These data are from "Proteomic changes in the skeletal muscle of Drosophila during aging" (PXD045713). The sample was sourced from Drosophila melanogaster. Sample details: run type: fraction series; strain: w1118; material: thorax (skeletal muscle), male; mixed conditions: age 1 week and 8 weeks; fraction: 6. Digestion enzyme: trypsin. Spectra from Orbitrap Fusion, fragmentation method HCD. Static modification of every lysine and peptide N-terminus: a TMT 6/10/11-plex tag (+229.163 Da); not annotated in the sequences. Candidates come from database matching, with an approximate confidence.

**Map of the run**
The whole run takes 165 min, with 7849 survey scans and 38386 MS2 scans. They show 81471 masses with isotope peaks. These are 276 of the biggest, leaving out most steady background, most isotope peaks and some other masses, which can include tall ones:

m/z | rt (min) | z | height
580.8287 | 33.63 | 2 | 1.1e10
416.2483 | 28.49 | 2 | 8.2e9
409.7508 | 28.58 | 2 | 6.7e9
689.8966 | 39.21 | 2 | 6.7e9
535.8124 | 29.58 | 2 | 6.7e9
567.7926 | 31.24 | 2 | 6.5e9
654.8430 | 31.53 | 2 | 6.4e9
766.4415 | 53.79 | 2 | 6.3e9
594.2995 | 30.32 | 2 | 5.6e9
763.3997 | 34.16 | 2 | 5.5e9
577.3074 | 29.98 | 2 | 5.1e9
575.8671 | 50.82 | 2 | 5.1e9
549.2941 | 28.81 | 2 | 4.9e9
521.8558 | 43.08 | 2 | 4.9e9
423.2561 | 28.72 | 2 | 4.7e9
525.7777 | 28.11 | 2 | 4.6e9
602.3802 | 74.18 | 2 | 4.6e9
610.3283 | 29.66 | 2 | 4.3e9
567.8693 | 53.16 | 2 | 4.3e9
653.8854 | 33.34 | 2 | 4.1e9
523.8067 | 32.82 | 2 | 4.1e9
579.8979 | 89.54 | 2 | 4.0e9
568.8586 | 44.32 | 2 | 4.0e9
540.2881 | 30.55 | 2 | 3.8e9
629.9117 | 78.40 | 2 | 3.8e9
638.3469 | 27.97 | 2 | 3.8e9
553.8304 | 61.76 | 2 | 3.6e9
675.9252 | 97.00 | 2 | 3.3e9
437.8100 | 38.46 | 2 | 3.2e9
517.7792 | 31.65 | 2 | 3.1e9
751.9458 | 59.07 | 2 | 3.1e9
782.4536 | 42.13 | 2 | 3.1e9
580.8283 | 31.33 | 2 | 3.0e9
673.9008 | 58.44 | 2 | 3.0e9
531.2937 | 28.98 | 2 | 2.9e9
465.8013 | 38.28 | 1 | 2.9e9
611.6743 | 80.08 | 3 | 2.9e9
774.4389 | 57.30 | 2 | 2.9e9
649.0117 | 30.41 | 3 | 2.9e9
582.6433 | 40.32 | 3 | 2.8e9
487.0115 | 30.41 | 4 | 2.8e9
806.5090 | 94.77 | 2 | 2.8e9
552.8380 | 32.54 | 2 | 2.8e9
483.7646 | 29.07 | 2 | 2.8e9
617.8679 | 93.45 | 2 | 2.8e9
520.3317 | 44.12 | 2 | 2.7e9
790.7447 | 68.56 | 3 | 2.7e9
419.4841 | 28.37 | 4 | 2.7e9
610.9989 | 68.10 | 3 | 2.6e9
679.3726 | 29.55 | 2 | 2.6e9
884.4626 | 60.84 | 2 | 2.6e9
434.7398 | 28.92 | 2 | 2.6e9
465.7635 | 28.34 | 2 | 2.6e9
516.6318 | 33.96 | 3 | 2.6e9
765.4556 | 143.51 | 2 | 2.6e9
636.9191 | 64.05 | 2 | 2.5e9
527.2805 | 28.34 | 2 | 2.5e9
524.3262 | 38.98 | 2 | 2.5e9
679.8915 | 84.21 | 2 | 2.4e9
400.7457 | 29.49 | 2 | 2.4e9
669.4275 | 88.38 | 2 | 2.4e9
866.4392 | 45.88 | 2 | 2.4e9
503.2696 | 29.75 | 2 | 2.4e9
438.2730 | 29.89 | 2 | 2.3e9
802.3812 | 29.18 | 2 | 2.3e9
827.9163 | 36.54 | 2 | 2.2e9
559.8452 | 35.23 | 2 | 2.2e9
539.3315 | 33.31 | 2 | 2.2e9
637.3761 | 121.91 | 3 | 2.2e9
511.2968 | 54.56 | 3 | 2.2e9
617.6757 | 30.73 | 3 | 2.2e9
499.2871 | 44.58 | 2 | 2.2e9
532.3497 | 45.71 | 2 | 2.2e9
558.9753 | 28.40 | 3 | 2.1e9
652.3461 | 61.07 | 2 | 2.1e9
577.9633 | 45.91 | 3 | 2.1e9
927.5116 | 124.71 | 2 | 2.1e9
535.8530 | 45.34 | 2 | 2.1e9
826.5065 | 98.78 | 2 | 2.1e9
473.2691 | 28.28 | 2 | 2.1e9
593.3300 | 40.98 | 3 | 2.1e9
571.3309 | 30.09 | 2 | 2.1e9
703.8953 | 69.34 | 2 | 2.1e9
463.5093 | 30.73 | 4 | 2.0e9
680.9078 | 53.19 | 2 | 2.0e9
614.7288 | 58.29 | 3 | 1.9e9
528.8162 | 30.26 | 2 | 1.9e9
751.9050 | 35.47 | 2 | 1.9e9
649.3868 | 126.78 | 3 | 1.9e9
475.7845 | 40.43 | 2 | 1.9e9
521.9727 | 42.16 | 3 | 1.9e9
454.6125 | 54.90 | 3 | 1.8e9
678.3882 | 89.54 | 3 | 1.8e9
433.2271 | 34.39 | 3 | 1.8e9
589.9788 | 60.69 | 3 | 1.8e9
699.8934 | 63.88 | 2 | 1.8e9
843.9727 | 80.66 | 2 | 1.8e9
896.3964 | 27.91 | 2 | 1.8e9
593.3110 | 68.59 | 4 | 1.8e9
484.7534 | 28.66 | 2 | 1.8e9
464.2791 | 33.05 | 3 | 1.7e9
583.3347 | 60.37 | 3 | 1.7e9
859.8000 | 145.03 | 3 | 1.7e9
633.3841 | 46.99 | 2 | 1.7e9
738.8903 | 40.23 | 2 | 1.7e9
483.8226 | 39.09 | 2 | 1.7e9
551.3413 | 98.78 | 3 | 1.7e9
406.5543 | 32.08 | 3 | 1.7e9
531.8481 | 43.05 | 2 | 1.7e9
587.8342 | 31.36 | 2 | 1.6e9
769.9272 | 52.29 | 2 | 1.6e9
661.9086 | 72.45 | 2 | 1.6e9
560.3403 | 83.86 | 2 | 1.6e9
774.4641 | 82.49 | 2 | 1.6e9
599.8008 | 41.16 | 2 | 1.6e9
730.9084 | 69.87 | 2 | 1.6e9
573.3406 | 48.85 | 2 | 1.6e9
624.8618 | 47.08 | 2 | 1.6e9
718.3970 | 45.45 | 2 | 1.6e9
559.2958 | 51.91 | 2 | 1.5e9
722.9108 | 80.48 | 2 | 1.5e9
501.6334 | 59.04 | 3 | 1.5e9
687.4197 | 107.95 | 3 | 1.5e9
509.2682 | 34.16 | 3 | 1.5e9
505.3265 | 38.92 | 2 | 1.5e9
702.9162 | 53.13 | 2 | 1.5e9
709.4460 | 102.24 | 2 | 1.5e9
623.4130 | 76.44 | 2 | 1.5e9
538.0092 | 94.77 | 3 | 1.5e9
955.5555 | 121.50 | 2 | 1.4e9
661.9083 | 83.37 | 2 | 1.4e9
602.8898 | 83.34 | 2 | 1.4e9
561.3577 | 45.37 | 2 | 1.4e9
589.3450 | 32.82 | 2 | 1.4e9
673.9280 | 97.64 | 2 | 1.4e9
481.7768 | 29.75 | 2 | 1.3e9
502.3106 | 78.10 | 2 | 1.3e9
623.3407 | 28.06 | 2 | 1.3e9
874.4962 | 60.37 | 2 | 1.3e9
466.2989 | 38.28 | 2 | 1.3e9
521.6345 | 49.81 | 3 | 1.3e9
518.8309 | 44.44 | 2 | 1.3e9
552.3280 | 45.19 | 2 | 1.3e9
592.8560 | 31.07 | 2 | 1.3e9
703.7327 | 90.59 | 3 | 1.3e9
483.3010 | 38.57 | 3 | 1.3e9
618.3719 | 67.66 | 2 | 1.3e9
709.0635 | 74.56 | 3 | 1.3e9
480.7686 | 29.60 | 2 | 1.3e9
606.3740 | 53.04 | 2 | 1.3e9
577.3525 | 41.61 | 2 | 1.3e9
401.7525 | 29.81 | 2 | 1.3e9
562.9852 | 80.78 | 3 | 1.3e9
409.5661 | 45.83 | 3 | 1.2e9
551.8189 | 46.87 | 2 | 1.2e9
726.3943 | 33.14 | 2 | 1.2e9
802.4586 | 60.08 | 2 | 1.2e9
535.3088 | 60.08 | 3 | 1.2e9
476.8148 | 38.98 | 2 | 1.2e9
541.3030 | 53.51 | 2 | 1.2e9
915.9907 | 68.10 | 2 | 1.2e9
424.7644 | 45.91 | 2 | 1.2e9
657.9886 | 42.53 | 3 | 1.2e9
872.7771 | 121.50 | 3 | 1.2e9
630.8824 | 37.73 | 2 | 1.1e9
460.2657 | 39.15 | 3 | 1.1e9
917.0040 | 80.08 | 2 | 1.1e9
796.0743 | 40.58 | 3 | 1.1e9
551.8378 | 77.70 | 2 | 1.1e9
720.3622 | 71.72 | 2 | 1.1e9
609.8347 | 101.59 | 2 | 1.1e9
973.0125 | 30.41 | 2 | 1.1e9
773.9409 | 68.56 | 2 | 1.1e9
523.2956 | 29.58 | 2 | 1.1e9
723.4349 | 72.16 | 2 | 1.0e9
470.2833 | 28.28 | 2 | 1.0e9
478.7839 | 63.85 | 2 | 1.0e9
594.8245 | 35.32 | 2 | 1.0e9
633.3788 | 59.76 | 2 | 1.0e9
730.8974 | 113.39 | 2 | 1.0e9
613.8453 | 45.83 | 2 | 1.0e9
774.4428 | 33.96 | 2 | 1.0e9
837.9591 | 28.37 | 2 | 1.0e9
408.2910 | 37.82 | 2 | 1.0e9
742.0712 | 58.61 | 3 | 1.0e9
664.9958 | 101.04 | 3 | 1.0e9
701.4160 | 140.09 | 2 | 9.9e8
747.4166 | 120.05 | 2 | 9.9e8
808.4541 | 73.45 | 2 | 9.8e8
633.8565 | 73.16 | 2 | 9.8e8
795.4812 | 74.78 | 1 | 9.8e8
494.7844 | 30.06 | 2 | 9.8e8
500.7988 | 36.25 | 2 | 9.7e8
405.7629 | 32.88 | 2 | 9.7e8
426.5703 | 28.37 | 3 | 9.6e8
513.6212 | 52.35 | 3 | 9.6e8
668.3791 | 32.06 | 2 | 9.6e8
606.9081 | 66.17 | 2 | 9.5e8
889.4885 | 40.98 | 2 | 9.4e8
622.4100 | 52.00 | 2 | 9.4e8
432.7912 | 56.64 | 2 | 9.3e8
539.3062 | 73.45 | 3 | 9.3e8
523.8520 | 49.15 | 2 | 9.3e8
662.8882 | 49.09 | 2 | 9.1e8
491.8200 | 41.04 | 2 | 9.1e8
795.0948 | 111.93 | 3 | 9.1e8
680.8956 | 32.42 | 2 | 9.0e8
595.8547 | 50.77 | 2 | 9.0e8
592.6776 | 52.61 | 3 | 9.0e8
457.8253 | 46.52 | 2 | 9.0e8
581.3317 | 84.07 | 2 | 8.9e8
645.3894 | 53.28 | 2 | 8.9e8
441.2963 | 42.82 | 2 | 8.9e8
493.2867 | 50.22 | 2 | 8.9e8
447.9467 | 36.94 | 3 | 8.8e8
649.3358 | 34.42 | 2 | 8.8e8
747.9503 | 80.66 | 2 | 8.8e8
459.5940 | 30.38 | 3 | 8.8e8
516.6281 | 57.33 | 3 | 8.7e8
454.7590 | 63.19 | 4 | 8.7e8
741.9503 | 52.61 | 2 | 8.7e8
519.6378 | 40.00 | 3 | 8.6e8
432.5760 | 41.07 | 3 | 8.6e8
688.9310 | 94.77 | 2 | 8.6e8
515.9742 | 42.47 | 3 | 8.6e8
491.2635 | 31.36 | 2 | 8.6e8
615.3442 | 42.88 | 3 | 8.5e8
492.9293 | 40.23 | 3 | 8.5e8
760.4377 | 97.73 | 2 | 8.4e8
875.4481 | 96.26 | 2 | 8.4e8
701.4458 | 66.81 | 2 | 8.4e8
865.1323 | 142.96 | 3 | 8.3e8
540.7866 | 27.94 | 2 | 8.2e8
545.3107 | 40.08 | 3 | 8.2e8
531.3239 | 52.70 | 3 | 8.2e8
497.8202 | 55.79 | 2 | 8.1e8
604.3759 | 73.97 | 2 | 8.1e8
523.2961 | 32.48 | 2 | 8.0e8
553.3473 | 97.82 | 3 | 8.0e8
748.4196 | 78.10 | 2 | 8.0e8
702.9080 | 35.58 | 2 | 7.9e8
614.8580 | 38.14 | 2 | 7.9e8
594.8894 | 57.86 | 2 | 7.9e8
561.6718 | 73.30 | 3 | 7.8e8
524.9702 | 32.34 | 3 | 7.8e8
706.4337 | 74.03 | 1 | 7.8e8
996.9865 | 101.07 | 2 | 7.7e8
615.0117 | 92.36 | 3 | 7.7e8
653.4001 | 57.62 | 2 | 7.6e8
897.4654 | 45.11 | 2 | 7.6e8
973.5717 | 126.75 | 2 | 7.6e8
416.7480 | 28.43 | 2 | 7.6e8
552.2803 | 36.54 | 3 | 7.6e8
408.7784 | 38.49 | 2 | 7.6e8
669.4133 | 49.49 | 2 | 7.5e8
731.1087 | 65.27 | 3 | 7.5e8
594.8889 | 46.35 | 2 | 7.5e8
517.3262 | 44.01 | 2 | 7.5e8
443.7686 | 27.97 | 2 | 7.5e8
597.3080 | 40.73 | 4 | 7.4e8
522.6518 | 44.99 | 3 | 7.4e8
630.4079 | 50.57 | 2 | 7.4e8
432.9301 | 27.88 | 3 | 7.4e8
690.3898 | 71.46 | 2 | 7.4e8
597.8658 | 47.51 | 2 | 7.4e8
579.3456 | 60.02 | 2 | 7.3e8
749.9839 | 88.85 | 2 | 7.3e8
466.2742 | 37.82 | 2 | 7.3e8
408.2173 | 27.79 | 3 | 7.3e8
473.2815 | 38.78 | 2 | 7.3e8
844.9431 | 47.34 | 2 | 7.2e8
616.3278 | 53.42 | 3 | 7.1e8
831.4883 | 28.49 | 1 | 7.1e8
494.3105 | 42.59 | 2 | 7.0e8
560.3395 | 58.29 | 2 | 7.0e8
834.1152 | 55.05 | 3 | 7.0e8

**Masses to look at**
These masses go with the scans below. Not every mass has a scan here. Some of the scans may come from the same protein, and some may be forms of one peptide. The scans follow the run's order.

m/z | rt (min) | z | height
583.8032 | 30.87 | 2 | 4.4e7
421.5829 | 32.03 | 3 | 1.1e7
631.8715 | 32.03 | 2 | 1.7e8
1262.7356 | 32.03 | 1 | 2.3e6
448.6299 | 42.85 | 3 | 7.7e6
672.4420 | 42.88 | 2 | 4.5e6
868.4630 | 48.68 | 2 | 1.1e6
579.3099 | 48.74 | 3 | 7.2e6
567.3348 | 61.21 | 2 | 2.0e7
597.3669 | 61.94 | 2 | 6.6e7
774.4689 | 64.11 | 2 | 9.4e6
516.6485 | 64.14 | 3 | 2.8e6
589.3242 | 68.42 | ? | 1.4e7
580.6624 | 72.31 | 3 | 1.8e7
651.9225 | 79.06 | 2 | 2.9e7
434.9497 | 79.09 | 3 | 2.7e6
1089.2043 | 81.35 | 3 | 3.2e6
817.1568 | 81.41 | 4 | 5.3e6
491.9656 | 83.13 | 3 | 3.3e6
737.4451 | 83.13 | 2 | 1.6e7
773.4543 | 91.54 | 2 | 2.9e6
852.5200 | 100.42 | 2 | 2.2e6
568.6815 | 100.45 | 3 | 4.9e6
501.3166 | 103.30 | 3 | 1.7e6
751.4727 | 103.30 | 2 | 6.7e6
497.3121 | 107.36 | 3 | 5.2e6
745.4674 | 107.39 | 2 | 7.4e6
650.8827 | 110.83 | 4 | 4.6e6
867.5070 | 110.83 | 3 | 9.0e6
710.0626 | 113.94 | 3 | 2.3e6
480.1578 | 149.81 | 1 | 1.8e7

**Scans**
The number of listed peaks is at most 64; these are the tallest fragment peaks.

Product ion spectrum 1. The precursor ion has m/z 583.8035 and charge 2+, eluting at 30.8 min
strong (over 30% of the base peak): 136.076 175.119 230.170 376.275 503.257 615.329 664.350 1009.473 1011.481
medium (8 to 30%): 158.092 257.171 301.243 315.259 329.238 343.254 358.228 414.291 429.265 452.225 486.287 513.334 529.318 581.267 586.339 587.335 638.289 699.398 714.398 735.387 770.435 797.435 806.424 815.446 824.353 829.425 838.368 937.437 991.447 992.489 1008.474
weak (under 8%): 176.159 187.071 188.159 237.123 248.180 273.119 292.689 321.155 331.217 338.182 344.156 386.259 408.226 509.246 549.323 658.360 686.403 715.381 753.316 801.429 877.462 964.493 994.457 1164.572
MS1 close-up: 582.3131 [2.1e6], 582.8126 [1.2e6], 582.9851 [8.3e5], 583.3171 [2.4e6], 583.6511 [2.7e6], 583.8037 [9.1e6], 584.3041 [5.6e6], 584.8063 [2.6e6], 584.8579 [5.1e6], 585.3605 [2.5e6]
Putative IDs:
- IAGDENYR [0.99]
Protein: Karst, isoform E (kst, A8JNJ6)
Fragment ions: 230.170 (cleaved tag), 175.119 (y(1)+), 136.076 (Imm-Y), 586.339 (b(4)+), 824.353 (y(7)+), 581.267 (y(4)+), 829.425 (b(6)+), 343.254 (b(1)+), 315.259 (a(1)+), 158.092 (y(1)-NH3+), 992.489 (b(7)+), 452.225 (y(3)+), 414.291 (b(2)+), 715.381 (b(5)+), 321.155 (y(2)-NH3+), 753.316 (y(6)+), 964.493 (a(7)+), 338.182 (y(2)+), 801.429 (a(6)+)
Looks chimeric with: QAGEVTYADAHK (3+), giving 376.275 (y(1)+), 429.265 (b(2)+), 486.287 (b(3)+), 513.334 (y(2)+), 615.329 (b(4)+), 699.398 (y(4)+), 714.398 (b(5)+), 770.435 (y(5)+), 815.446 (b(6)+), 1164.572 (b(9)+)

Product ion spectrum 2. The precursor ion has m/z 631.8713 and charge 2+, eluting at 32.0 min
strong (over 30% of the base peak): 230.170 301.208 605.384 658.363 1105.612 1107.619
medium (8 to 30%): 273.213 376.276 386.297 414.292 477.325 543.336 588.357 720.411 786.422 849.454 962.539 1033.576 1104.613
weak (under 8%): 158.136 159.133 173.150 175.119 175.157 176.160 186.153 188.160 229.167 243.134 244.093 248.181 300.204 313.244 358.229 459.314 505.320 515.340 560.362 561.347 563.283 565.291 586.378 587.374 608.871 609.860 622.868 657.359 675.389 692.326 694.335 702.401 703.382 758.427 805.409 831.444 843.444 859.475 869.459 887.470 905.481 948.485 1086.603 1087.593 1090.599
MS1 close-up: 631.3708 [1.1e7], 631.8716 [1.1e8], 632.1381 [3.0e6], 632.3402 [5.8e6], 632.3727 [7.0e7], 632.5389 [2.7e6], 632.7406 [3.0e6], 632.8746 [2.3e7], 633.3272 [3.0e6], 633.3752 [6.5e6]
Putative IDs:
- AIEDQTK [0.99]
Protein: SD01527p (vib, Q8T3L2)
Fragment ions: 230.170 (cleaved tag), 301.208 (b(1)+), 658.363 (b(4)+), 605.384 (y(3)+), 376.276 (y(1)+), 273.213 (a(1)+), 414.292 (b(2)+), 543.336 (b(3)+), 477.325 (y(2)+), 720.411 (y(4)+), 849.454 (y(5)+), 962.539 (y(6)+), 386.297 (a(2)+), 786.422 (b(5)+), 588.357 (y(3)-NH3+), 622.868 (p-H2O++), 887.470 (b(6)+), 515.340 (a(3)+), 587.374 (y(3)-H2O+), 758.427 (a(5)+), 831.444 (y(5)-H2O+), 859.475 (a(6)+), 459.314 (y(2)-H2O+), 243.134 (internal IE), 702.401 (y(4)-H2O+), 703.382 (y(4)-NH3+), 869.459 (b(6)-H2O+), 244.093 (internal DQ)

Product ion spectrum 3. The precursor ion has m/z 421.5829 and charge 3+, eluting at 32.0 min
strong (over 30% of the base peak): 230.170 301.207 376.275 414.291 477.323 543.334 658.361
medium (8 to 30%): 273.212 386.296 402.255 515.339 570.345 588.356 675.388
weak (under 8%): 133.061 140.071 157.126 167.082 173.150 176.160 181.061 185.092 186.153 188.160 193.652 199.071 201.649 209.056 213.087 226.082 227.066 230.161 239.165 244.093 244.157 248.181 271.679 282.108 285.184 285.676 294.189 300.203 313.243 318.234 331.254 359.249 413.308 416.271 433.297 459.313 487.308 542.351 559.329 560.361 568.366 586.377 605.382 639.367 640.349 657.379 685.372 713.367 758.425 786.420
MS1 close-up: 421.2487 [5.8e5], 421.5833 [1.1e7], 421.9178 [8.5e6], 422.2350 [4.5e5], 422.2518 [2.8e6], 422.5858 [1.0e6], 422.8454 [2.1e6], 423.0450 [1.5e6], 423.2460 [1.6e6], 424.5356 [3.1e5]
The same neutral mass as scan 2, in a different charge state and at about the same time. Shared peaks include scan 2's b(1)+, b(2)+, b(3)+, b(4)+, b(5)+, y(1)+, y(2)+ and y(3)+.
Putative IDs:
- AIEDQTK [0.95]
Protein: SD01527p (vib, Q8T3L2)
Fragment ions: 376.275 (y(1)+), 301.207 (b(1)+), 414.291 (b(2)+), 230.170 (cleaved tag), 477.323 (y(2)+), 543.334 (b(3)+), 658.361 (b(4)+), 386.296 (a(2)+), 273.212 (a(1)+), 588.356 (y(3)-NH3+), 515.339 (a(3)+), 459.313 (y(2)-H2O+), 640.349 (b(4)-H2O+), 230.161 (y(2)-H2O++), 294.189 (y(3)-H2O++), 359.249 (y(1)-NH3+), 786.420 (b(5)+), 244.093 (internal DQ), 605.382 (y(3)+), 239.165 (y(2)++), 758.425 (a(5)+)

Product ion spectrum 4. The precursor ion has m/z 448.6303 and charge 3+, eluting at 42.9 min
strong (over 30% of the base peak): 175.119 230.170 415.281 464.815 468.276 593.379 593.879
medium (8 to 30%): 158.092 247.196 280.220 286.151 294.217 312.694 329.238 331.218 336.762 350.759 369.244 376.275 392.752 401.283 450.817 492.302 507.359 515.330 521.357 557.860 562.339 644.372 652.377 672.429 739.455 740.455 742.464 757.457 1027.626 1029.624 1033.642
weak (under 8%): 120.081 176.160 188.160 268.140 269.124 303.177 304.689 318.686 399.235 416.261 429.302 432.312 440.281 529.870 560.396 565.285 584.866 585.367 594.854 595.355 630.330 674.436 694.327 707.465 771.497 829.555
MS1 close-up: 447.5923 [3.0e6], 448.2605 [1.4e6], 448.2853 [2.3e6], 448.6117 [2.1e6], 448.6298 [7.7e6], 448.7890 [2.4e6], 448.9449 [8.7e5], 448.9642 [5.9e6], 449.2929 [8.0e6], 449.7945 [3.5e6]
Putative IDs:
- KLEVLQR [0.99]
Protein: Karst, isoform E (kst, A8JNJ6)
Fragment ions: 415.281 (b(3)++), 230.170 (cleaved tag), 175.119 (y(1)+), 464.815 (b(4)++), 515.330 (y(4)+), 521.357 (b(5)++), 757.457 (y(6)+), 294.217 (b(1)++), 644.372 (y(5)+), 158.092 (y(1)-NH3+), 286.151 (y(2)-NH3+), 350.759 (b(2)++), 416.261 (y(3)+), 829.555 (b(3)+), 303.177 (y(2)+), 399.235 (y(3)-NH3+)

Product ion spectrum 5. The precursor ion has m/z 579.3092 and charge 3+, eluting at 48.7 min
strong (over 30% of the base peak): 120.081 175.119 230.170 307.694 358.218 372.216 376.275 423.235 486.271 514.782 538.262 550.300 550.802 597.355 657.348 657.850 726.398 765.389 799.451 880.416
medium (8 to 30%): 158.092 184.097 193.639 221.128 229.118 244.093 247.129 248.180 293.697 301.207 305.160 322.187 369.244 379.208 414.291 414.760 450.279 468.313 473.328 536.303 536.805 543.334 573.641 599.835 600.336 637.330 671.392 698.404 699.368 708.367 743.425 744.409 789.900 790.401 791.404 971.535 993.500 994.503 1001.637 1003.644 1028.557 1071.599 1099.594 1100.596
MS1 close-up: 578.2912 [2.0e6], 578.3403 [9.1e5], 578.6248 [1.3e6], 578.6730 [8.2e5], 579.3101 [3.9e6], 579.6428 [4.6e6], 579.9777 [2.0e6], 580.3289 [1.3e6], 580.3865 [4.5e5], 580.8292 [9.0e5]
Putative IDs:
- RVEEIDGAVDTFR [0.99]
Protein: Karst, isoform E (kst, A8JNJ6)
Fragment ions: 423.235 (y(3)+), 486.271 (b(6)++), 765.389 (y(7)+), 657.850 (b(10)++ isotope), 175.119 (y(1)+), 372.216 (b(4)++), 230.170 (cleaved tag), 726.398 (b(4)-NH3+), 550.802 (b(8)++ isotope), 880.416 (y(8)+), 550.300 (b(8)++), 538.262 (y(4)+), 657.348 (b(10)++), 597.355 (b(3)-NH3+), 120.081 (Imm-F), 514.782 (b(7)++), 307.694 (b(3)++), 637.330 (y(5)+), 468.313 (b(2)-NH3+), 158.092 (y(1)-NH3+), 305.160 (y(2)-NH3+), 743.425 (b(4)+), 708.367 (y(6)+), 193.639 (b(1)++), 1100.596 (b(8)+ isotope), 600.336 (b(9)++ isotope), 1099.594 (b(8)+), 971.535 (b(6)+), 1028.557 (b(7)+), 1071.599 (a(8)+), 599.835 (b(9)++), 229.118 (internal VE), 994.503 (y(9)+ isotope), 993.500 (y(9)+), 322.187 (y(2)+), 244.093 (internal DGA)

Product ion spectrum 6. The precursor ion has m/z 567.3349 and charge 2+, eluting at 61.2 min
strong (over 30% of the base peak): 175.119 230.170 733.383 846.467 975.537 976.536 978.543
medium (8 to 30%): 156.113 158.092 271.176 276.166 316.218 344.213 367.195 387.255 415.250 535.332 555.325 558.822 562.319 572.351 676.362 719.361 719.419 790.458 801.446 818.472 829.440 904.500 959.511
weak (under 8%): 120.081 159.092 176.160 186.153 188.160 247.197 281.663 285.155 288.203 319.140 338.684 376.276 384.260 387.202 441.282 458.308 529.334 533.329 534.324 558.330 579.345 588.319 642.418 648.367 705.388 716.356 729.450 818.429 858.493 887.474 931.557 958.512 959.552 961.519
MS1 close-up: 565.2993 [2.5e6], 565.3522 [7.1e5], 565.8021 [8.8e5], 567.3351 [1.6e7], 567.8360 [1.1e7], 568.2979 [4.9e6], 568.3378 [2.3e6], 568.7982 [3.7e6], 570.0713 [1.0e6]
Putative IDs:
- NAFNGLLR [0.99]
Protein: SD19372p (CG17224, Q8MRW0)
Fragment ions: 733.383 (b(5)+), 175.119 (y(1)+), 846.467 (b(6)+), 230.170 (cleaved tag), 818.472 (a(6)+), 415.250 (b(2)+), 562.319 (b(3)+), 344.213 (b(1)+), 790.458 (y(7)+), 558.822 (p-NH3++), 676.362 (b(4)+), 271.176 (y(2)-NH3+), 158.092 (y(1)-NH3+), 719.419 (y(6)+), 387.255 (a(2)+), 316.218 (a(1)+), 572.351 (y(5)+), 829.440 (b(6)-NH3+), 555.325 (y(5)-NH3+), 959.552 (b(7)+), 458.308 (y(4)+), 558.330 (p-H2O++), 288.203 (y(2)+), 534.324 (a(3)+), 120.081 (Imm-F), 705.388 (a(5)+), 285.155 (internal NGL), 716.356 (b(5)-NH3+), 648.367 (a(4)+), 931.557 (a(7)+), 384.260 (y(3)-NH3+), 319.140 (internal FNG), 441.282 (y(4)-NH3+)

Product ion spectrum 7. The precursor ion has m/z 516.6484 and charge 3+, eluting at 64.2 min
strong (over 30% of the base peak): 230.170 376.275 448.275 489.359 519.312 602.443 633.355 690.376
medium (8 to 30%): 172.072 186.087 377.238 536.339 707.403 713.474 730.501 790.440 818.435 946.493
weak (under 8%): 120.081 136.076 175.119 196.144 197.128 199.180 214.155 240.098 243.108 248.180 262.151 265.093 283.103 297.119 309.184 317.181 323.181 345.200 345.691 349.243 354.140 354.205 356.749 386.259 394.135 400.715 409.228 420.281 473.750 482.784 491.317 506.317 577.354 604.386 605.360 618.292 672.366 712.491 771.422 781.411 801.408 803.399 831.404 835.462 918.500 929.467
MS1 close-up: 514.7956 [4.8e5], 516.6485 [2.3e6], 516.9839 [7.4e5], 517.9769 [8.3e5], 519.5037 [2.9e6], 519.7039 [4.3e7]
Putative IDs:
- FAANGQQLIK [0.99]
Protein: Karst, isoform E (kst, A8JNJ6)
Fragment ions: 489.359 (y(2)+), 376.275 (y(1)+), 519.312 (b(3)+), 448.275 (b(2)+), 602.443 (y(3)+), 633.355 (b(4)+), 230.170 (cleaved tag), 690.376 (b(5)+), 818.435 (b(6)+), 377.238 (b(1)+), 730.501 (y(4)+), 713.474 (y(4)-NH3+), 172.072 (internal NG), 946.493 (b(7)+), 790.440 (a(6)+), 186.087 (internal AN), 801.408 (b(6)-NH3+), 672.366 (b(5)-H2O+), 243.108 (internal ANG), 491.317 (a(3)+), 929.467 (b(7)-NH3+), 420.281 (a(2)+), 349.243 (a(1)+), 605.360 (a(4)+), 120.081 (Imm-F), 712.491 (y(4)-H2O+), 918.500 (a(7)+)

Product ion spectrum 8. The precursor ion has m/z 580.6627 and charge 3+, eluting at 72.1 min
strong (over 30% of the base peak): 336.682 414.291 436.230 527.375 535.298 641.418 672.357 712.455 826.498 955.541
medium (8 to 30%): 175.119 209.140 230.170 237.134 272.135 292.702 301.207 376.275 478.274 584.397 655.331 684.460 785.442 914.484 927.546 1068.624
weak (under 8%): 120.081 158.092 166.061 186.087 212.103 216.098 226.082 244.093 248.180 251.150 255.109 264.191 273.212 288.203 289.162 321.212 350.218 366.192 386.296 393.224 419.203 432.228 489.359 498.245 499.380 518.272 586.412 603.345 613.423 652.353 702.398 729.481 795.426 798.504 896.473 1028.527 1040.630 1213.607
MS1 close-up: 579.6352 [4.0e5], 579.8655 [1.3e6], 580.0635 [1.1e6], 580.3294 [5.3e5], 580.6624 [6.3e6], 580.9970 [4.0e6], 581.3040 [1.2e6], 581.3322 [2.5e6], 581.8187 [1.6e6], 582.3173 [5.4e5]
Putative IDs:
- ALLGGANEIHVFNR [0.99]
Protein: Karst, isoform E (kst, A8JNJ6)
Fragment ions: 672.357 (y(5)+), 535.298 (y(4)+), 641.418 (b(5)+), 955.541 (b(8)+), 712.455 (b(6)+), 436.230 (y(3)+), 826.498 (b(7)+), 414.291 (b(2)+), 336.682 (y(5)++), 527.375 (b(3)+), 584.397 (b(4)+), 785.442 (y(6)+), 230.170 (cleaved tag), 175.119 (y(1)+), 301.207 (b(1)+), 209.140 (internal HV-CO), 237.134 (internal HV), 927.546 (a(8)+), 1068.624 (b(9)+), 684.460 (a(6)+), 655.331 (y(5)-NH3+), 914.484 (y(7)+), 272.135 (y(2)-NH3+), 244.093 (internal NE), 419.203 (y(3)-NH3+), 289.162 (y(2)+), 1213.607 (y(11)+), 251.150 (internal IH), 1028.527 (y(8)+), 273.212 (a(1)+), 386.296 (a(2)+), 226.082 (internal NE-H2O), 186.087 (internal AN), 798.504 (a(7)+), 896.473 (y(7)-H2O+), 518.272 (y(4)-NH3+), 603.345 (b(10)++), 613.423 (a(5)+), 393.224 (y(6)++), 499.380 (a(3)+), 120.081 (Imm-F), 158.092 (y(1)-NH3+), 350.218 (internal IHV), 216.098 (internal NE-CO), 498.245 (internal HVFN), 1040.630 (a(9)+)

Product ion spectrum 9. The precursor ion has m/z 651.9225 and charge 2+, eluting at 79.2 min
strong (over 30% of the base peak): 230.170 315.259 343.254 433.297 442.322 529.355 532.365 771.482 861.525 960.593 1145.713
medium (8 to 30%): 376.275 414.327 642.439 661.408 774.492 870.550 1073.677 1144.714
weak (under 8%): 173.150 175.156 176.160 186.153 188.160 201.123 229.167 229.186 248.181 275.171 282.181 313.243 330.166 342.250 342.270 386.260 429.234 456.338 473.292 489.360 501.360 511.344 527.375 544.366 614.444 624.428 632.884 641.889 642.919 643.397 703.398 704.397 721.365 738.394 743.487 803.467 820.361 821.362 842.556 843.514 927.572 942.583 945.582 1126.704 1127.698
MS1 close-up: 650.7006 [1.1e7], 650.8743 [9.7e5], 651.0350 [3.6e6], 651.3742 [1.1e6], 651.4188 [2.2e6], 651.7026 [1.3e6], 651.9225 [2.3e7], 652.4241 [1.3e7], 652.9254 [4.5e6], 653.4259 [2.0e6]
Putative IDs:
- LVSLEVGK [0.99]
Protein: aldehyde dehydrogenase (NAD(+)) (Aldh7A1, Q8SXQ1)
Fragment ions: 230.170 (cleaved tag), 343.254 (b(1)+), 771.482 (b(5)+), 861.525 (y(6)+), 433.297 (y(2)+), 442.322 (b(2)+), 532.365 (y(3)+), 960.593 (y(7)+), 315.259 (a(1)+), 529.355 (b(3)+), 661.408 (y(4)+), 376.275 (y(1)+), 870.550 (b(6)+), 642.439 (b(4)+), 774.492 (y(5)+), 414.327 (a(2)+), 743.487 (a(5)+), 642.919 (p-H2O++), 614.444 (a(4)+), 927.572 (b(7)+), 624.428 (b(4)-H2O+), 511.344 (b(3)-H2O+), 501.360 (a(3)+), 643.397 (y(4)-H2O+), 842.556 (a(6)+), 429.234 (internal VSLE), 330.166 (internal SLE), 843.514 (y(6)-H2O+), 201.123 (internal SL), 942.583 (y(7)-H2O+)

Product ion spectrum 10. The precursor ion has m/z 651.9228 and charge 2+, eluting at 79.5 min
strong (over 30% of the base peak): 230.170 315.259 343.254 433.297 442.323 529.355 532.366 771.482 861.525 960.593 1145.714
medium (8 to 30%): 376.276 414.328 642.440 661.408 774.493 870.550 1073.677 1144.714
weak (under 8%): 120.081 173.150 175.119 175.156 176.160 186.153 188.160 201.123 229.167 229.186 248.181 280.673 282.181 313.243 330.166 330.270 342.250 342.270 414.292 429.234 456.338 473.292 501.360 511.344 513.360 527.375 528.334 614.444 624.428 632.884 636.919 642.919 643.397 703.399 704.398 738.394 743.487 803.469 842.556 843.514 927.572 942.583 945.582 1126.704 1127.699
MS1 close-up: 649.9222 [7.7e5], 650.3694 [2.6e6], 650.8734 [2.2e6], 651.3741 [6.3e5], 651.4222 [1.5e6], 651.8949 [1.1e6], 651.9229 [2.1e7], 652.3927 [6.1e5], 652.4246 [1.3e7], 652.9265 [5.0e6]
The same precursor as scan 9 and at about the same time. The peaks in common include scan 9's b(7)+, y(1)+, y(2)+, y(3)+, y(4)+, y(5)+, y(6)+ and y(7)+.
Putative IDs:
- LVSLEVGK [0.99]
Protein: aldehyde dehydrogenase (NAD(+)) (Aldh7A1, Q8SXQ1)
Fragment ions: 230.170 (cleaved tag), 343.254 (b(1)+), 861.525 (y(6)+), 771.482 (b(5)+), 433.297 (y(2)+), 442.323 (b(2)+), 960.593 (y(7)+), 532.366 (y(3)+), 315.259 (a(1)+), 529.355 (b(3)+), 661.408 (y(4)+), 376.276 (y(1)+), 870.550 (b(6)+), 642.440 (b(4)+), 774.493 (y(5)+), 414.328 (a(2)+), 743.487 (a(5)+), 642.919 (p-H2O++), 927.572 (b(7)+), 624.428 (b(4)-H2O+), 614.444 (a(4)+), 511.344 (b(3)-H2O+), 501.360 (a(3)+), 643.397 (y(4)-H2O+), 429.234 (internal VSLE), 330.166 (internal SLE), 842.556 (a(6)+), 843.514 (y(6)-H2O+), 201.123 (internal SL), 942.583 (y(7)-H2O+)

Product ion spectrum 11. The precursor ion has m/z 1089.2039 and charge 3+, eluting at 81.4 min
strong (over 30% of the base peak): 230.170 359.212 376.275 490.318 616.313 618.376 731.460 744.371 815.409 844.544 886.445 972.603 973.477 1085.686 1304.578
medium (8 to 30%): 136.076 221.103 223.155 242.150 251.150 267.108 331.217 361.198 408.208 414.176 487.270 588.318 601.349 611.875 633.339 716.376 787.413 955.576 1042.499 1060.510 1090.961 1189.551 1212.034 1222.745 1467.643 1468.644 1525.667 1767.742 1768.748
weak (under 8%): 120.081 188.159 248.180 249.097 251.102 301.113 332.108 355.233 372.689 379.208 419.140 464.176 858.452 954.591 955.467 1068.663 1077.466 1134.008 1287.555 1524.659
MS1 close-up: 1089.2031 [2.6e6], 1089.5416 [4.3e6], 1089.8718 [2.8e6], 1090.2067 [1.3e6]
Putative IDs:
- EQEQAASSEDYGQDFEHLQLLQNK [0.99]
Protein: Karst, isoform E (kst, A8JNJ6)
Fragment ions: 230.170 (cleaved tag), 886.445 (b(6)+), 731.460 (y(4)+), 815.409 (b(5)+), 744.371 (b(4)+), 618.376 (y(3)+), 972.603 (y(6)+), 1304.578 (b(10)+), 490.318 (y(2)+), 844.544 (y(5)+), 616.313 (b(3)+), 1085.686 (y(7)+), 376.275 (y(1)+), 359.212 (b(1)+), 973.477 (b(7)+), 487.270 (b(2)+), 955.576 (y(6)-NH3+), 1189.551 (b(9)+), 601.349 (y(3)-NH3+), 251.150 (internal HL), 716.376 (a(4)+), 136.076 (Imm-Y), 331.217 (a(1)+), 588.318 (a(3)+), 223.155 (internal HL-CO), 1222.745 (y(8)+), 1768.748 (b(14)+ isotope), 1090.961 (b(17)++), 1060.510 (b(8)+), 1468.644 (b(11)+ isotope), 611.875 (y(8)++), 1467.643 (b(11)+), 267.108 (internal EH), 787.413 (a(5)+), 414.176 (internal FEH), 1525.667 (b(12)+ isotope), 1042.499 (b(8)-H2O+), 1767.742 (b(14)+), 242.150 (internal LQ), 379.208 (internal HLQ), 419.140 (internal SSED), 301.113 (internal GQD), 332.108 (internal SED), 464.176 (internal DYGQ), 1524.659 (b(12)+), 355.233 (internal LQL), 120.081 (Imm-F), 249.097 (internal EH-H2O), 858.452 (a(6)+), 1068.663 (y(7)-NH3+), 1287.555 (b(10)-NH3+), 955.467 (b(7)-H2O+)

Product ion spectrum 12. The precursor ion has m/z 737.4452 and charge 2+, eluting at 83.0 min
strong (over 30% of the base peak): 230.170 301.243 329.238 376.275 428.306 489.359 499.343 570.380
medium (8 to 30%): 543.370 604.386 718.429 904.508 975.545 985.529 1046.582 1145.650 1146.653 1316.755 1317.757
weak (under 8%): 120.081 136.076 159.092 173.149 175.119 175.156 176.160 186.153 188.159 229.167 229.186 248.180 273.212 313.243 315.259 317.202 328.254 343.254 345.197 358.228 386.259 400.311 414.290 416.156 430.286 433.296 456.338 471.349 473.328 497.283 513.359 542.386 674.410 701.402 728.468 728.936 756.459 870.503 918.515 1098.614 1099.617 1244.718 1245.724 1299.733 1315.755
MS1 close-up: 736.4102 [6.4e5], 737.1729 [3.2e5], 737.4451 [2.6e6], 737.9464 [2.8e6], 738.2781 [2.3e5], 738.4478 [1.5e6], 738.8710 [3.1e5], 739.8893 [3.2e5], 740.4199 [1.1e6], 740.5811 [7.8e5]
Putative IDs:
- VVAAWNDLK [0.99]
Protein: Karst, isoform E (kst, A8JNJ6)
Fragment ions: 230.170 (cleaved tag), 329.238 (b(1)+), 489.359 (y(2)+), 376.275 (y(1)+), 499.343 (b(3)+), 428.306 (b(2)+), 301.243 (a(1)+), 570.380 (b(4)+), 985.529 (b(7)+), 904.508 (y(5)+), 718.429 (y(4)+), 1046.582 (y(7)+), 1146.653 (y(8)+ isotope), 1145.650 (y(8)+), 975.545 (y(6)+), 604.386 (y(3)+), 756.459 (b(5)+), 400.311 (a(2)+), 870.503 (b(6)+), 471.349 (a(3)+), 728.468 (a(5)+), 728.936 (p-NH3++), 542.386 (a(4)+), 159.092 (Imm-W), 1098.614 (b(8)+), 416.156 (internal WND), 701.402 (y(4)-NH3+)

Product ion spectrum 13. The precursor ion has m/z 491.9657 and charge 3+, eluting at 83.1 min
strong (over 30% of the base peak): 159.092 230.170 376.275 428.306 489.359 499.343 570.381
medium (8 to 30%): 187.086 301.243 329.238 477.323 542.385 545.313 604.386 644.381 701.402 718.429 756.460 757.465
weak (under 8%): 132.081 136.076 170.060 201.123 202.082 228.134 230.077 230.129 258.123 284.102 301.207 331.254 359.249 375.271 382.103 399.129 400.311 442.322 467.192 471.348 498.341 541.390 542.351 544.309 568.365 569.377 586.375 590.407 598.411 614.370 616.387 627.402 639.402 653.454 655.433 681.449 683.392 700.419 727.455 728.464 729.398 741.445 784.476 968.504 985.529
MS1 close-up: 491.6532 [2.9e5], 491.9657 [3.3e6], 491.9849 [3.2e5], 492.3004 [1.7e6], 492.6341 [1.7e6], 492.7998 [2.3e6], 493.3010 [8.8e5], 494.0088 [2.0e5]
The same neutral mass as scan 12, in a different charge state and at about the same time. Recurring here: scan 12's b(3)+, b(4)+, b(5)+, b(7)+, y(1)+, y(2)+, y(3)+ and y(4)+.
Putative IDs:
- VVAAWNDLK [0.99]
Protein: Karst, isoform E (kst, A8JNJ6)
Fragment ions: 570.381 (b(4)+), 376.275 (y(1)+), 499.343 (b(3)+), 159.092 (Imm-W), 489.359 (y(2)+), 428.306 (b(2)+), 230.170 (cleaved tag), 604.386 (y(3)+), 329.238 (b(1)+), 718.429 (y(4)+), 301.243 (a(1)+), 542.385 (a(4)+), 701.402 (y(4)-NH3+), 756.460 (b(5)+), 728.464 (a(5)+), 985.529 (b(7)+), 471.348 (a(3)+), 400.311 (a(2)+), 230.077 (internal ND), 586.375 (y(3)-H2O+), 202.082 (internal ND-CO), 359.249 (y(1)-NH3+), 258.123 (internal AW), 700.419 (y(4)-H2O+), 230.129 (internal AW-CO), 968.504 (b(7)-NH3+)
Looks chimeric with: VLVGEGVLTK (3+), giving 442.322 (b(2)+), 477.323 (y(2)+), 541.390 (b(3)+), 590.407 (y(3)+), 598.411 (b(4)+), 727.455 (b(5)+), 784.476 (b(6)+)

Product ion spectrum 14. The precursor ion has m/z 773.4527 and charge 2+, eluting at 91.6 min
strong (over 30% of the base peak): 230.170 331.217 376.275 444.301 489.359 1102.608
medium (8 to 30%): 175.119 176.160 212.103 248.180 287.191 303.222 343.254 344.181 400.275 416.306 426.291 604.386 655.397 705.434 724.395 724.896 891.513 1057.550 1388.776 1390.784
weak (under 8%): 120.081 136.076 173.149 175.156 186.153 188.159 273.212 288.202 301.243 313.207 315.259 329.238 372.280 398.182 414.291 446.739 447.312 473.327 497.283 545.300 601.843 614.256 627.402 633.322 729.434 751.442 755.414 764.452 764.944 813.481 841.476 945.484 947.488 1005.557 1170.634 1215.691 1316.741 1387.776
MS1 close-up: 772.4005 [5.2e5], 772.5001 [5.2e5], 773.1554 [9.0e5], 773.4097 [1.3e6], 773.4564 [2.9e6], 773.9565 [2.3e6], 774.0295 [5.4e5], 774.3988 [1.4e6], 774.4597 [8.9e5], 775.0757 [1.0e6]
Putative IDs:
- TLPNWTDLK [0.99]
Protein: Exocyst complex component 4 (Sec8, Q9VNH6)
Fragment ions: 230.170 (cleaved tag), 331.217 (b(1)+), 1102.608 (y(7)+), 444.301 (b(2)+), 489.359 (y(2)+), 376.275 (y(1)+), 416.306 (a(2)+), 1057.550 (b(7)+), 705.434 (y(4)+), 604.386 (y(3)+), 303.222 (a(1)+), 891.513 (y(5)+), 655.397 (b(4)+), 212.103 (internal PN), 426.291 (b(2)-H2O+), 813.481 (a(5)+), 1005.557 (y(6)+), 1215.691 (y(8)+), 614.256 (internal PNWTD), 841.476 (b(5)+), 764.944 (p-NH3++), 398.182 (internal PNW), 1170.634 (b(8)+), 764.452 (p-H2O++), 627.402 (a(4)+)

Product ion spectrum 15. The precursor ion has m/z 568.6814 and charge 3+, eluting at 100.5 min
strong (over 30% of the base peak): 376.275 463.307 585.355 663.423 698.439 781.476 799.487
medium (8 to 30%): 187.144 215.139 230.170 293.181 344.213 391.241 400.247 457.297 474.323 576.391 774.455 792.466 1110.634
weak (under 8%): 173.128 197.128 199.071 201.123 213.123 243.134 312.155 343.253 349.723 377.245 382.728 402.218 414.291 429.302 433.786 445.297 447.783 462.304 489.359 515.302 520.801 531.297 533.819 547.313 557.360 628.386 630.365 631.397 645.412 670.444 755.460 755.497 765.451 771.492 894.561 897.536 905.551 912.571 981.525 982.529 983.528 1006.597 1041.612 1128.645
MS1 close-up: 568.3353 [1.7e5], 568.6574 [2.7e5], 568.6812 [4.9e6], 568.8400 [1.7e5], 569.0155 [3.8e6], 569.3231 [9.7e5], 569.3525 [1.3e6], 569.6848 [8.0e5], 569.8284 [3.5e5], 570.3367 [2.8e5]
Putative IDs:
- NLQLTIESLSK [0.99]
Protein: Exocyst complex component 4 (Sec8, Q9VNH6)
Fragment ions: 463.307 (y(2)+), 585.355 (b(3)+), 799.487 (b(5)+), 781.476 (b(5)-H2O+), 663.423 (y(4)+), 376.275 (y(1)+), 698.439 (b(4)+), 792.466 (y(5)+), 457.297 (b(2)+), 576.391 (y(3)+), 230.170 (cleaved tag), 344.213 (b(1)+), 1110.634 (b(8)-H2O+), 774.455 (y(5)-H2O+), 187.144 (internal LT-CO), 215.139 (internal LT), 912.571 (b(6)+), 197.128 (internal LT-H2O), 173.128 (internal SL-CO), 905.551 (y(6)+), 1041.612 (b(7)+), 670.444 (a(4)+), 243.134 (internal IE), 557.360 (a(3)+), 894.561 (b(6)-H2O+), 429.302 (a(2)+), 645.412 (y(4)-H2O+), 771.492 (a(5)+), 1128.645 (b(8)+), 201.123 (internal SL), 445.297 (y(2)-H2O+), 1006.597 (y(7)+)

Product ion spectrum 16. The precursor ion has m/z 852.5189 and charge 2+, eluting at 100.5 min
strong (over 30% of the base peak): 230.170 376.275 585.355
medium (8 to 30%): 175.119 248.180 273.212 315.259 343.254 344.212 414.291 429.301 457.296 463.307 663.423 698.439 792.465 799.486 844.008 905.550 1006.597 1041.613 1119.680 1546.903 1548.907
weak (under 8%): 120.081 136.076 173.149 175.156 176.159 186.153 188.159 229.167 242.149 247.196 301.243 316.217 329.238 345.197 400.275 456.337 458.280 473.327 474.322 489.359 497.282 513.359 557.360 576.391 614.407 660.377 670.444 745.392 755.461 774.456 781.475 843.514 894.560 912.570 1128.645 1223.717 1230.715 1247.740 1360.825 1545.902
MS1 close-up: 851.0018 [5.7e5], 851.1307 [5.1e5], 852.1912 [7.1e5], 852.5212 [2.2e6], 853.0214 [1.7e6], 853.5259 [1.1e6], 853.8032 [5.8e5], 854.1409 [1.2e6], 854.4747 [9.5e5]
The same neutral mass as scan 15, at another charge and at about the same time. Shared peaks include scan 15's b(8)+, y(1)+, y(2)+, y(3)+, y(4)+, y(5)+, y(6)+ and y(7)+.
Putative IDs:
- NLQLTIESLSK [0.99]
Protein: Exocyst complex component 4 (Sec8, Q9VNH6)
Fragment ions: 230.170 (cleaved tag), 585.355 (b(3)+), 376.275 (y(1)+), 344.212 (b(1)+), 457.296 (b(2)+), 463.307 (y(2)+), 698.439 (b(4)+), 799.486 (b(5)+), 1006.597 (y(7)+), 663.423 (y(4)+), 792.465 (y(5)+), 429.301 (a(2)+), 1119.680 (y(8)+), 1041.613 (b(7)+), 905.550 (y(6)+), 844.008 (p-NH3++), 576.391 (y(3)+), 912.570 (b(6)+), 557.360 (a(3)+), 1247.740 (y(9)+), 1128.645 (b(8)+), 316.217 (a(1)+), 781.475 (b(5)-H2O+), 894.560 (b(6)-H2O+), 1360.825 (y(10)+), 670.444 (a(4)+), 1223.717 (b(9)-H2O+), 1230.715 (y(9)-NH3+), 242.149 (internal LQ), 843.514 (p-H2O++), 774.456 (y(5)-H2O+)

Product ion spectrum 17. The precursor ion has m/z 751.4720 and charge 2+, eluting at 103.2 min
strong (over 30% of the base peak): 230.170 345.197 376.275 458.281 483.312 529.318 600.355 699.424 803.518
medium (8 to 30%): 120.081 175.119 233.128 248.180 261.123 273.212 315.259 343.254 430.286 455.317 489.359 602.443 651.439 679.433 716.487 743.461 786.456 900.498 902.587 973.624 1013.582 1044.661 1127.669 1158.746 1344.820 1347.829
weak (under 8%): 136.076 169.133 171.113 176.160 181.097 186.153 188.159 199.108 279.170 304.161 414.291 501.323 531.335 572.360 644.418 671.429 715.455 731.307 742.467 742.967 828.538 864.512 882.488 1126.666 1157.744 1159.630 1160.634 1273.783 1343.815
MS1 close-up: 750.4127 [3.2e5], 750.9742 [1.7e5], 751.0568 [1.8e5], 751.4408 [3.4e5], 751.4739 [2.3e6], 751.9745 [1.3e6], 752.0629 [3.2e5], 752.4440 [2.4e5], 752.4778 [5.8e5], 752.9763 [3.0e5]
Putative IDs:
- DLAAVSNLLK [0.99]
Protein: Karst, isoform E (kst, A8JNJ6)
Fragment ions: 230.170 (cleaved tag), 376.275 (y(1)+), 600.355 (b(4)+), 345.197 (b(1)+), 529.318 (b(3)+), 458.281 (b(2)+), 699.424 (b(5)+), 803.518 (y(5)+), 489.359 (y(2)+), 900.498 (b(7)+), 430.286 (a(2)+), 902.587 (y(6)+), 1013.582 (b(8)+), 973.624 (y(7)+), 786.456 (b(6)+), 1044.661 (y(8)+), 602.443 (y(3)+), 716.487 (y(4)+), 1158.746 (y(9)+ isotope), 1127.669 (b(9)+ isotope), 501.323 (a(3)+), 572.360 (a(4)+), 882.488 (b(7)-H2O+), 1157.744 (y(9)+), 1126.666 (b(9)+), 671.429 (a(5)+), 171.113 (internal AV), 742.467 (p-H2O++)

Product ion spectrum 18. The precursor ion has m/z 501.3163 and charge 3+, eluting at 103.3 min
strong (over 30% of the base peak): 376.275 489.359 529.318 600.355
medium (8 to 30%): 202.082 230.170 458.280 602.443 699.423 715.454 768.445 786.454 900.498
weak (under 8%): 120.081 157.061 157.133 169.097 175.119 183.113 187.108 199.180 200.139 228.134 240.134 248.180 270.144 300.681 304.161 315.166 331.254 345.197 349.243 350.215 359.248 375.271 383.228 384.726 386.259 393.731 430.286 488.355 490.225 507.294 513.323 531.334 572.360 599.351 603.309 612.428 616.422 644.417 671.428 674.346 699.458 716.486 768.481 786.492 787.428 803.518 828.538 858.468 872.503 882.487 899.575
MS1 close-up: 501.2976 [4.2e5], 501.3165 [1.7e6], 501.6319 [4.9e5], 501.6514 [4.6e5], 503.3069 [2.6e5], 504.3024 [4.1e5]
The same neutral mass as scan 17, in a different charge state and at about the same time. Shared peaks include that scan's b(5)+, b(6)+, b(7)+, y(1)+, y(2)+, y(3)+, y(4)+ and y(5)+.
Putative IDs:
- DLAAVSNLLK [0.99]
Protein: Karst, isoform E (kst, A8JNJ6)
Fragment ions: 600.355 (b(4)+), 489.359 (y(2)+), 376.275 (y(1)+), 529.318 (b(3)+), 699.423 (b(5)+), 768.445 (b(6)-H2O+), 900.498 (b(7)+), 602.443 (y(3)+), 230.170 (cleaved tag), 458.280 (b(2)+), 786.454 (b(6)+), 202.082 (internal SN), 345.197 (b(1)+), 882.487 (b(7)-H2O+), 572.360 (a(4)+), 803.518 (y(5)+), 786.492 (y(5)-NH3+), 716.486 (y(4)+), 430.286 (a(2)+), 671.428 (a(5)+), 200.139 (internal NL-CO), 872.503 (a(7)+), 699.458 (y(4)-NH3+), 315.166 (internal SNL), 187.108 (internal VS), 169.097 (internal VS-H2O), 359.248 (y(1)-NH3+), 228.134 (internal NL)

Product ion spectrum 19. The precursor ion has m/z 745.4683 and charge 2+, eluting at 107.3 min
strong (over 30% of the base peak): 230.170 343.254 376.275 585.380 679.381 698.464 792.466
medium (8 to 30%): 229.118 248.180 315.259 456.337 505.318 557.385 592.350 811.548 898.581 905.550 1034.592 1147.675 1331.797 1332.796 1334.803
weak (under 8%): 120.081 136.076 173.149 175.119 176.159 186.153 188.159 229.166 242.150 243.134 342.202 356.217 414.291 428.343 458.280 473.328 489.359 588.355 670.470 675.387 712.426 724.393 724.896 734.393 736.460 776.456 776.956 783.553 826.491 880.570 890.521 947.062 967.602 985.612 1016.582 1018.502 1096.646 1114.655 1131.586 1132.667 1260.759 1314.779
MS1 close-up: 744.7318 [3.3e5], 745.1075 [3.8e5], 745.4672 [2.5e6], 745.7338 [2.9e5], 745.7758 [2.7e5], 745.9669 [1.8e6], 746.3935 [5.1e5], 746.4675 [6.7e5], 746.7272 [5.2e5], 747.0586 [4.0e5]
Putative IDs:
- LLEIISSEK [0.99]
Protein: Karst, isoform E (kst, A8JNJ6)
Fragment ions: 230.170 (cleaved tag), 585.380 (b(3)+), 343.254 (b(1)+), 376.275 (y(1)+), 679.381 (y(4)+), 698.464 (b(4)+), 792.466 (y(5)+), 456.337 (b(2)+), 811.548 (b(5)+), 315.259 (a(1)+), 1147.675 (y(8)+), 905.550 (y(6)+), 1034.592 (y(7)+), 592.350 (y(3)+), 505.318 (y(2)+), 898.581 (b(6)+), 557.385 (a(3)+), 670.470 (a(4)+), 428.343 (a(2)+), 1114.655 (b(8)+), 736.460 (p-H2O++), 243.134 (internal LE), 967.602 (b(7)-H2O+), 783.553 (a(5)+), 1016.582 (y(7)-H2O+), 356.217 (internal LEI), 985.612 (b(7)+), 880.570 (b(6)-H2O+), 1096.646 (b(8)-H2O+)

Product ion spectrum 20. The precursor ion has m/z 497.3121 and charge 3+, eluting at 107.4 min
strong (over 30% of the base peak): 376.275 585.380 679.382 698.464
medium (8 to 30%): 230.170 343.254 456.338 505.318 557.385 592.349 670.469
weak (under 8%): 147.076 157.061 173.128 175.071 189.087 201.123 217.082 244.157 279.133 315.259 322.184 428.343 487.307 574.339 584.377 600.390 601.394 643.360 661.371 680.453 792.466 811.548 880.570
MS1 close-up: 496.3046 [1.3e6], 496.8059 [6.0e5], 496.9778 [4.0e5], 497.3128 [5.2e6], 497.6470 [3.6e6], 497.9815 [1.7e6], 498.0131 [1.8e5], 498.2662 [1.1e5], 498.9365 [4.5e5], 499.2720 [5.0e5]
The same neutral mass as scan 19, at another charge and at about the same time. Shared peaks include that scan's b(3)+, b(4)+, b(5)+, y(1)+, y(2)+, y(3)+, y(4)+ and y(5)+.
Putative IDs:
- LLEIISSEK [0.99]
Protein: Karst, isoform E (kst, A8JNJ6)
Fragment ions: 585.380 (b(3)+), 698.464 (b(4)+), 679.382 (y(4)+), 376.275 (y(1)+), 592.349 (y(3)+), 505.318 (y(2)+), 456.338 (b(2)+), 230.170 (cleaved tag), 343.254 (b(1)+), 557.385 (a(3)+), 670.469 (a(4)+), 487.307 (y(2)-H2O+), 811.548 (b(5)+), 661.371 (y(4)-H2O+), 792.466 (y(5)+), 315.259 (a(1)+), 147.076 (internal SS-CO), 244.157 (y(2)-H2O++), 189.087 (internal SE-CO), 175.071 (internal SS), 574.339 (y(8)++), 880.570 (b(6)-H2O+), 201.123 (internal IS), 217.082 (internal SE), 428.343 (a(2)+), 173.128 (internal IS-CO), 680.453 (b(4)-H2O+), 157.061 (internal SS-H2O)

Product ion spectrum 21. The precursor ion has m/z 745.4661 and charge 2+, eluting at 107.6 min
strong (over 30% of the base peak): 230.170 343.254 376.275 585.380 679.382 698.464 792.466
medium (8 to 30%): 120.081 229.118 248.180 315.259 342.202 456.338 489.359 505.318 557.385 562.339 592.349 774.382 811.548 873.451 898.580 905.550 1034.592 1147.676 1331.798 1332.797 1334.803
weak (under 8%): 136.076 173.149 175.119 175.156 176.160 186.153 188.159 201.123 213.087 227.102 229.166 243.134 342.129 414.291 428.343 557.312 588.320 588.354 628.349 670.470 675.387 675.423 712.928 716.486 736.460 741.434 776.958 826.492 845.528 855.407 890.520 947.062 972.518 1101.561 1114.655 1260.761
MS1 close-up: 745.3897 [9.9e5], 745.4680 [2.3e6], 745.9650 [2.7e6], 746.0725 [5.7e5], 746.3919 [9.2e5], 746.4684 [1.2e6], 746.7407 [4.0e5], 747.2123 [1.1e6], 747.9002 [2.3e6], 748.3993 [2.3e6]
Same neutral mass as scan 20, in a different charge state and at about the same time. The peaks in common include that scan's b(3)+, b(4)+, b(5)+, y(1)+, y(2)+, y(3)+, y(4)+ and y(5)+.
Putative IDs:
- LLEIISSEK [0.99]
Protein: Karst, isoform E (kst, A8JNJ6)
Fragment ions: 230.170 (cleaved tag), 585.380 (b(3)+), 376.275 (y(1)+), 343.254 (b(1)+), 679.382 (y(4)+), 698.464 (b(4)+), 792.466 (y(5)+), 456.338 (b(2)+), 315.259 (a(1)+), 905.550 (y(6)+), 811.548 (b(5)+), 1147.676 (y(8)+), 1034.592 (y(7)+), 592.349 (y(3)+), 505.318 (y(2)+), 898.580 (b(6)+), 557.385 (a(3)+), 670.470 (a(4)+), 1114.655 (b(8)+), 243.134 (internal LE), 428.343 (a(2)+), 201.123 (internal IS), 736.460 (p-H2O++)

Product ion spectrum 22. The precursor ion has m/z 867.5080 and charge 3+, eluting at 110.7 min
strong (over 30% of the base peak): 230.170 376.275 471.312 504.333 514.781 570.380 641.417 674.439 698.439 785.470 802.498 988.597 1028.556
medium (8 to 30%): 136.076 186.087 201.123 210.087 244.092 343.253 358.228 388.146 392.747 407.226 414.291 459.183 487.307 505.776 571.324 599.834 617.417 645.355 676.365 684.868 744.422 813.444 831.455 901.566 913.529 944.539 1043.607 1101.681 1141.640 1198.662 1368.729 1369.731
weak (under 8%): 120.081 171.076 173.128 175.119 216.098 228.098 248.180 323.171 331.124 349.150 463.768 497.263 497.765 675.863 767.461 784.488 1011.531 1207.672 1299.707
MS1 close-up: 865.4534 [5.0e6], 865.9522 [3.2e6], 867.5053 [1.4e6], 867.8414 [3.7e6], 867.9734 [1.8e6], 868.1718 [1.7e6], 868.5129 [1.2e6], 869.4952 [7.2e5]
Putative IDs:
- QLVAGSQDLGTSLLSVQGLQK [0.99]
Protein: Karst, isoform E (kst, A8JNJ6)
Fragment ions: 1028.556 (b(8)+), 674.439 (y(4)+), 570.380 (b(3)+), 230.170 (cleaved tag), 376.275 (y(1)+), 641.417 (b(4)+), 802.498 (y(5)+), 504.333 (y(2)+), 785.470 (b(6)+), 988.597 (y(7)+), 471.312 (b(2)+), 698.439 (b(5)+), 1141.640 (b(9)+), 1101.681 (y(8)+), 358.228 (b(1)+), 617.417 (y(3)+), 901.566 (y(6)+), 913.529 (b(7)+), 487.307 (y(2)-NH3+), 1198.662 (b(10)+), 244.092 (internal QD), 388.146 (internal GSQD), 1369.731 (b(12)-H2O+ isotope), 201.123 (internal SL), 186.087 (internal QG), 1368.729 (b(12)-H2O+), 331.124 (internal SQD), 1299.707 (b(11)+), 173.128 (internal SL-CO), 767.461 (b(6)-H2O+), 1011.531 (b(8)-NH3+), 216.098 (internal SQ)

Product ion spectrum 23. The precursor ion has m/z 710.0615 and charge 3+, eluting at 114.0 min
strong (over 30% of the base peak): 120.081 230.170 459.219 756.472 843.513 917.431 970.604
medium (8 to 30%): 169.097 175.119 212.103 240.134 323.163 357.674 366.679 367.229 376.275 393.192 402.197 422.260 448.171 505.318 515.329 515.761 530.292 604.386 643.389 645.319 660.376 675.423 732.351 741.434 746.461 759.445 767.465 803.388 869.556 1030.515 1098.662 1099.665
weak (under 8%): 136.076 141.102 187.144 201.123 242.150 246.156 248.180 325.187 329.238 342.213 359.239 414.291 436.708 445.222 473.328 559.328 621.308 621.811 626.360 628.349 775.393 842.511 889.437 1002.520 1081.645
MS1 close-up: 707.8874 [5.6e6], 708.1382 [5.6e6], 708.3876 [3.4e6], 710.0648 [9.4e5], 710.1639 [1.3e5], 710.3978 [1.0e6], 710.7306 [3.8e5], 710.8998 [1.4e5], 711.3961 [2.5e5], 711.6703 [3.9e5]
Putative IDs:
- HYDSANIQTILQGVLAR [0.99]
Protein: Karst, isoform E (kst, A8JNJ6)
Fragment ions: 917.431 (b(6)+), 756.472 (y(7)+), 459.219 (b(6)++), 230.170 (cleaved tag), 970.604 (y(9)+), 515.329 (y(5)+), 643.389 (y(6)+), 645.319 (b(3)+), 803.388 (b(5)+), 366.679 (b(4)++), 869.556 (y(8)+), 1099.665 (y(10)+ isotope), 367.229 (b(1)+), 1098.662 (y(10)+), 357.674 (b(4)-H2O++), 175.119 (y(1)+), 732.351 (b(4)+), 323.163 (b(3)++), 393.192 (b(5)-H2O++), 1030.515 (b(7)+), 402.197 (b(5)++), 515.761 (b(7)++), 530.292 (b(2)+), 1081.645 (y(10)-NH3+), 359.239 (y(3)+), 626.360 (y(6)-NH3+), 889.437 (a(6)+), 136.076 (Imm-Y), 621.811 (b(9)-H2O++ isotope), 775.393 (a(5)+), 242.150 (internal IQ), 621.308 (b(9)-H2O++), 246.156 (y(2)+), 1002.520 (a(7)+), 342.213 (y(3)-NH3+)

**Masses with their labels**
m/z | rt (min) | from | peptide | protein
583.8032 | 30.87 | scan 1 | IAGDENYR | kst
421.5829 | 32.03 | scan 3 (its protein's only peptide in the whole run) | AIEDQTK | vib (rests on one peptide)
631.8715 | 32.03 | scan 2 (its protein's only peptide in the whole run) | AIEDQTK | vib (rests on one peptide)
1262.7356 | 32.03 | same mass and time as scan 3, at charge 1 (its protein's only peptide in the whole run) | AIEDQTK | vib (rests on one peptide)
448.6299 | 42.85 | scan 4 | KLEVLQR | kst
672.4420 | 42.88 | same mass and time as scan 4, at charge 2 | KLEVLQR | kst
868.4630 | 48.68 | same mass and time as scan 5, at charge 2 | RVEEIDGAVDTFR | kst
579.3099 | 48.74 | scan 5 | RVEEIDGAVDTFR | kst
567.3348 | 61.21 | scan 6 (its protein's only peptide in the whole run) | NAFNGLLR | SD19372p (Q8MRW0) (rests on one peptide)
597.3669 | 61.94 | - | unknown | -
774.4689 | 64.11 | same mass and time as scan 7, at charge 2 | FAANGQQLIK | kst
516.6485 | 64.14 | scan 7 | FAANGQQLIK | kst
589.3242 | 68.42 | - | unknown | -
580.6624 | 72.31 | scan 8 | ALLGGANEIHVFNR | kst
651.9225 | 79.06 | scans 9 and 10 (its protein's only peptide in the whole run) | LVSLEVGK | Aldh7A1 (rests on one peptide)
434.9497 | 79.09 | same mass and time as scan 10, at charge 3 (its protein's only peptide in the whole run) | LVSLEVGK | Aldh7A1 (rests on one peptide)
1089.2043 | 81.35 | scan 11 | EQEQAASSEDYGQDFEHLQLLQNK | kst
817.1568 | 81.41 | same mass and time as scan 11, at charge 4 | EQEQAASSEDYGQDFEHLQLLQNK | kst
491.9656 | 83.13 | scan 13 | VVAAWNDLK | kst
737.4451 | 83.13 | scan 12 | VVAAWNDLK | kst
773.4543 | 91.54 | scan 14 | TLPNWTDLK | Sec8
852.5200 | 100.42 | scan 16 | NLQLTIESLSK | Sec8
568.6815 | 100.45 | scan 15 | NLQLTIESLSK | Sec8
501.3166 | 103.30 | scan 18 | DLAAVSNLLK | kst
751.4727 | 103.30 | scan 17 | DLAAVSNLLK | kst
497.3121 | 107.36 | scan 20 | LLEIISSEK | kst
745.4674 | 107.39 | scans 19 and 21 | LLEIISSEK | kst
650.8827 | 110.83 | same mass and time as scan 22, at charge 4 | QLVAGSQDLGTSLLSVQGLQK | kst
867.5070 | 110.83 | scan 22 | QLVAGSQDLGTSLLSVQGLQK | kst
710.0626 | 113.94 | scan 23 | HYDSANIQTILQGVLAR | kst
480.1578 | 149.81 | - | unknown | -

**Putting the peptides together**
- Scans 1, 4, 5, 7, 8, 11, 12, 13, 17, 18, 19, 20, 21, 22 and 23: 11 peptides of Karst, isoform E (kst, A8JNJ6). These scans cover residues 112-120, 1080-1092, 1470-1477, 1888-1911, 2059-2067, 2258-2274, 2505-2518, 2965-2974, 3060-3080, 3187-3193 and 3523-3532 of its 4337 residues.
- Scans 14, 15 and 16: 2 peptides of Exocyst complex component 4 (Sec8, Q9VNH6). These scans cover residues 548-558 and 658-666 of its 985 residues.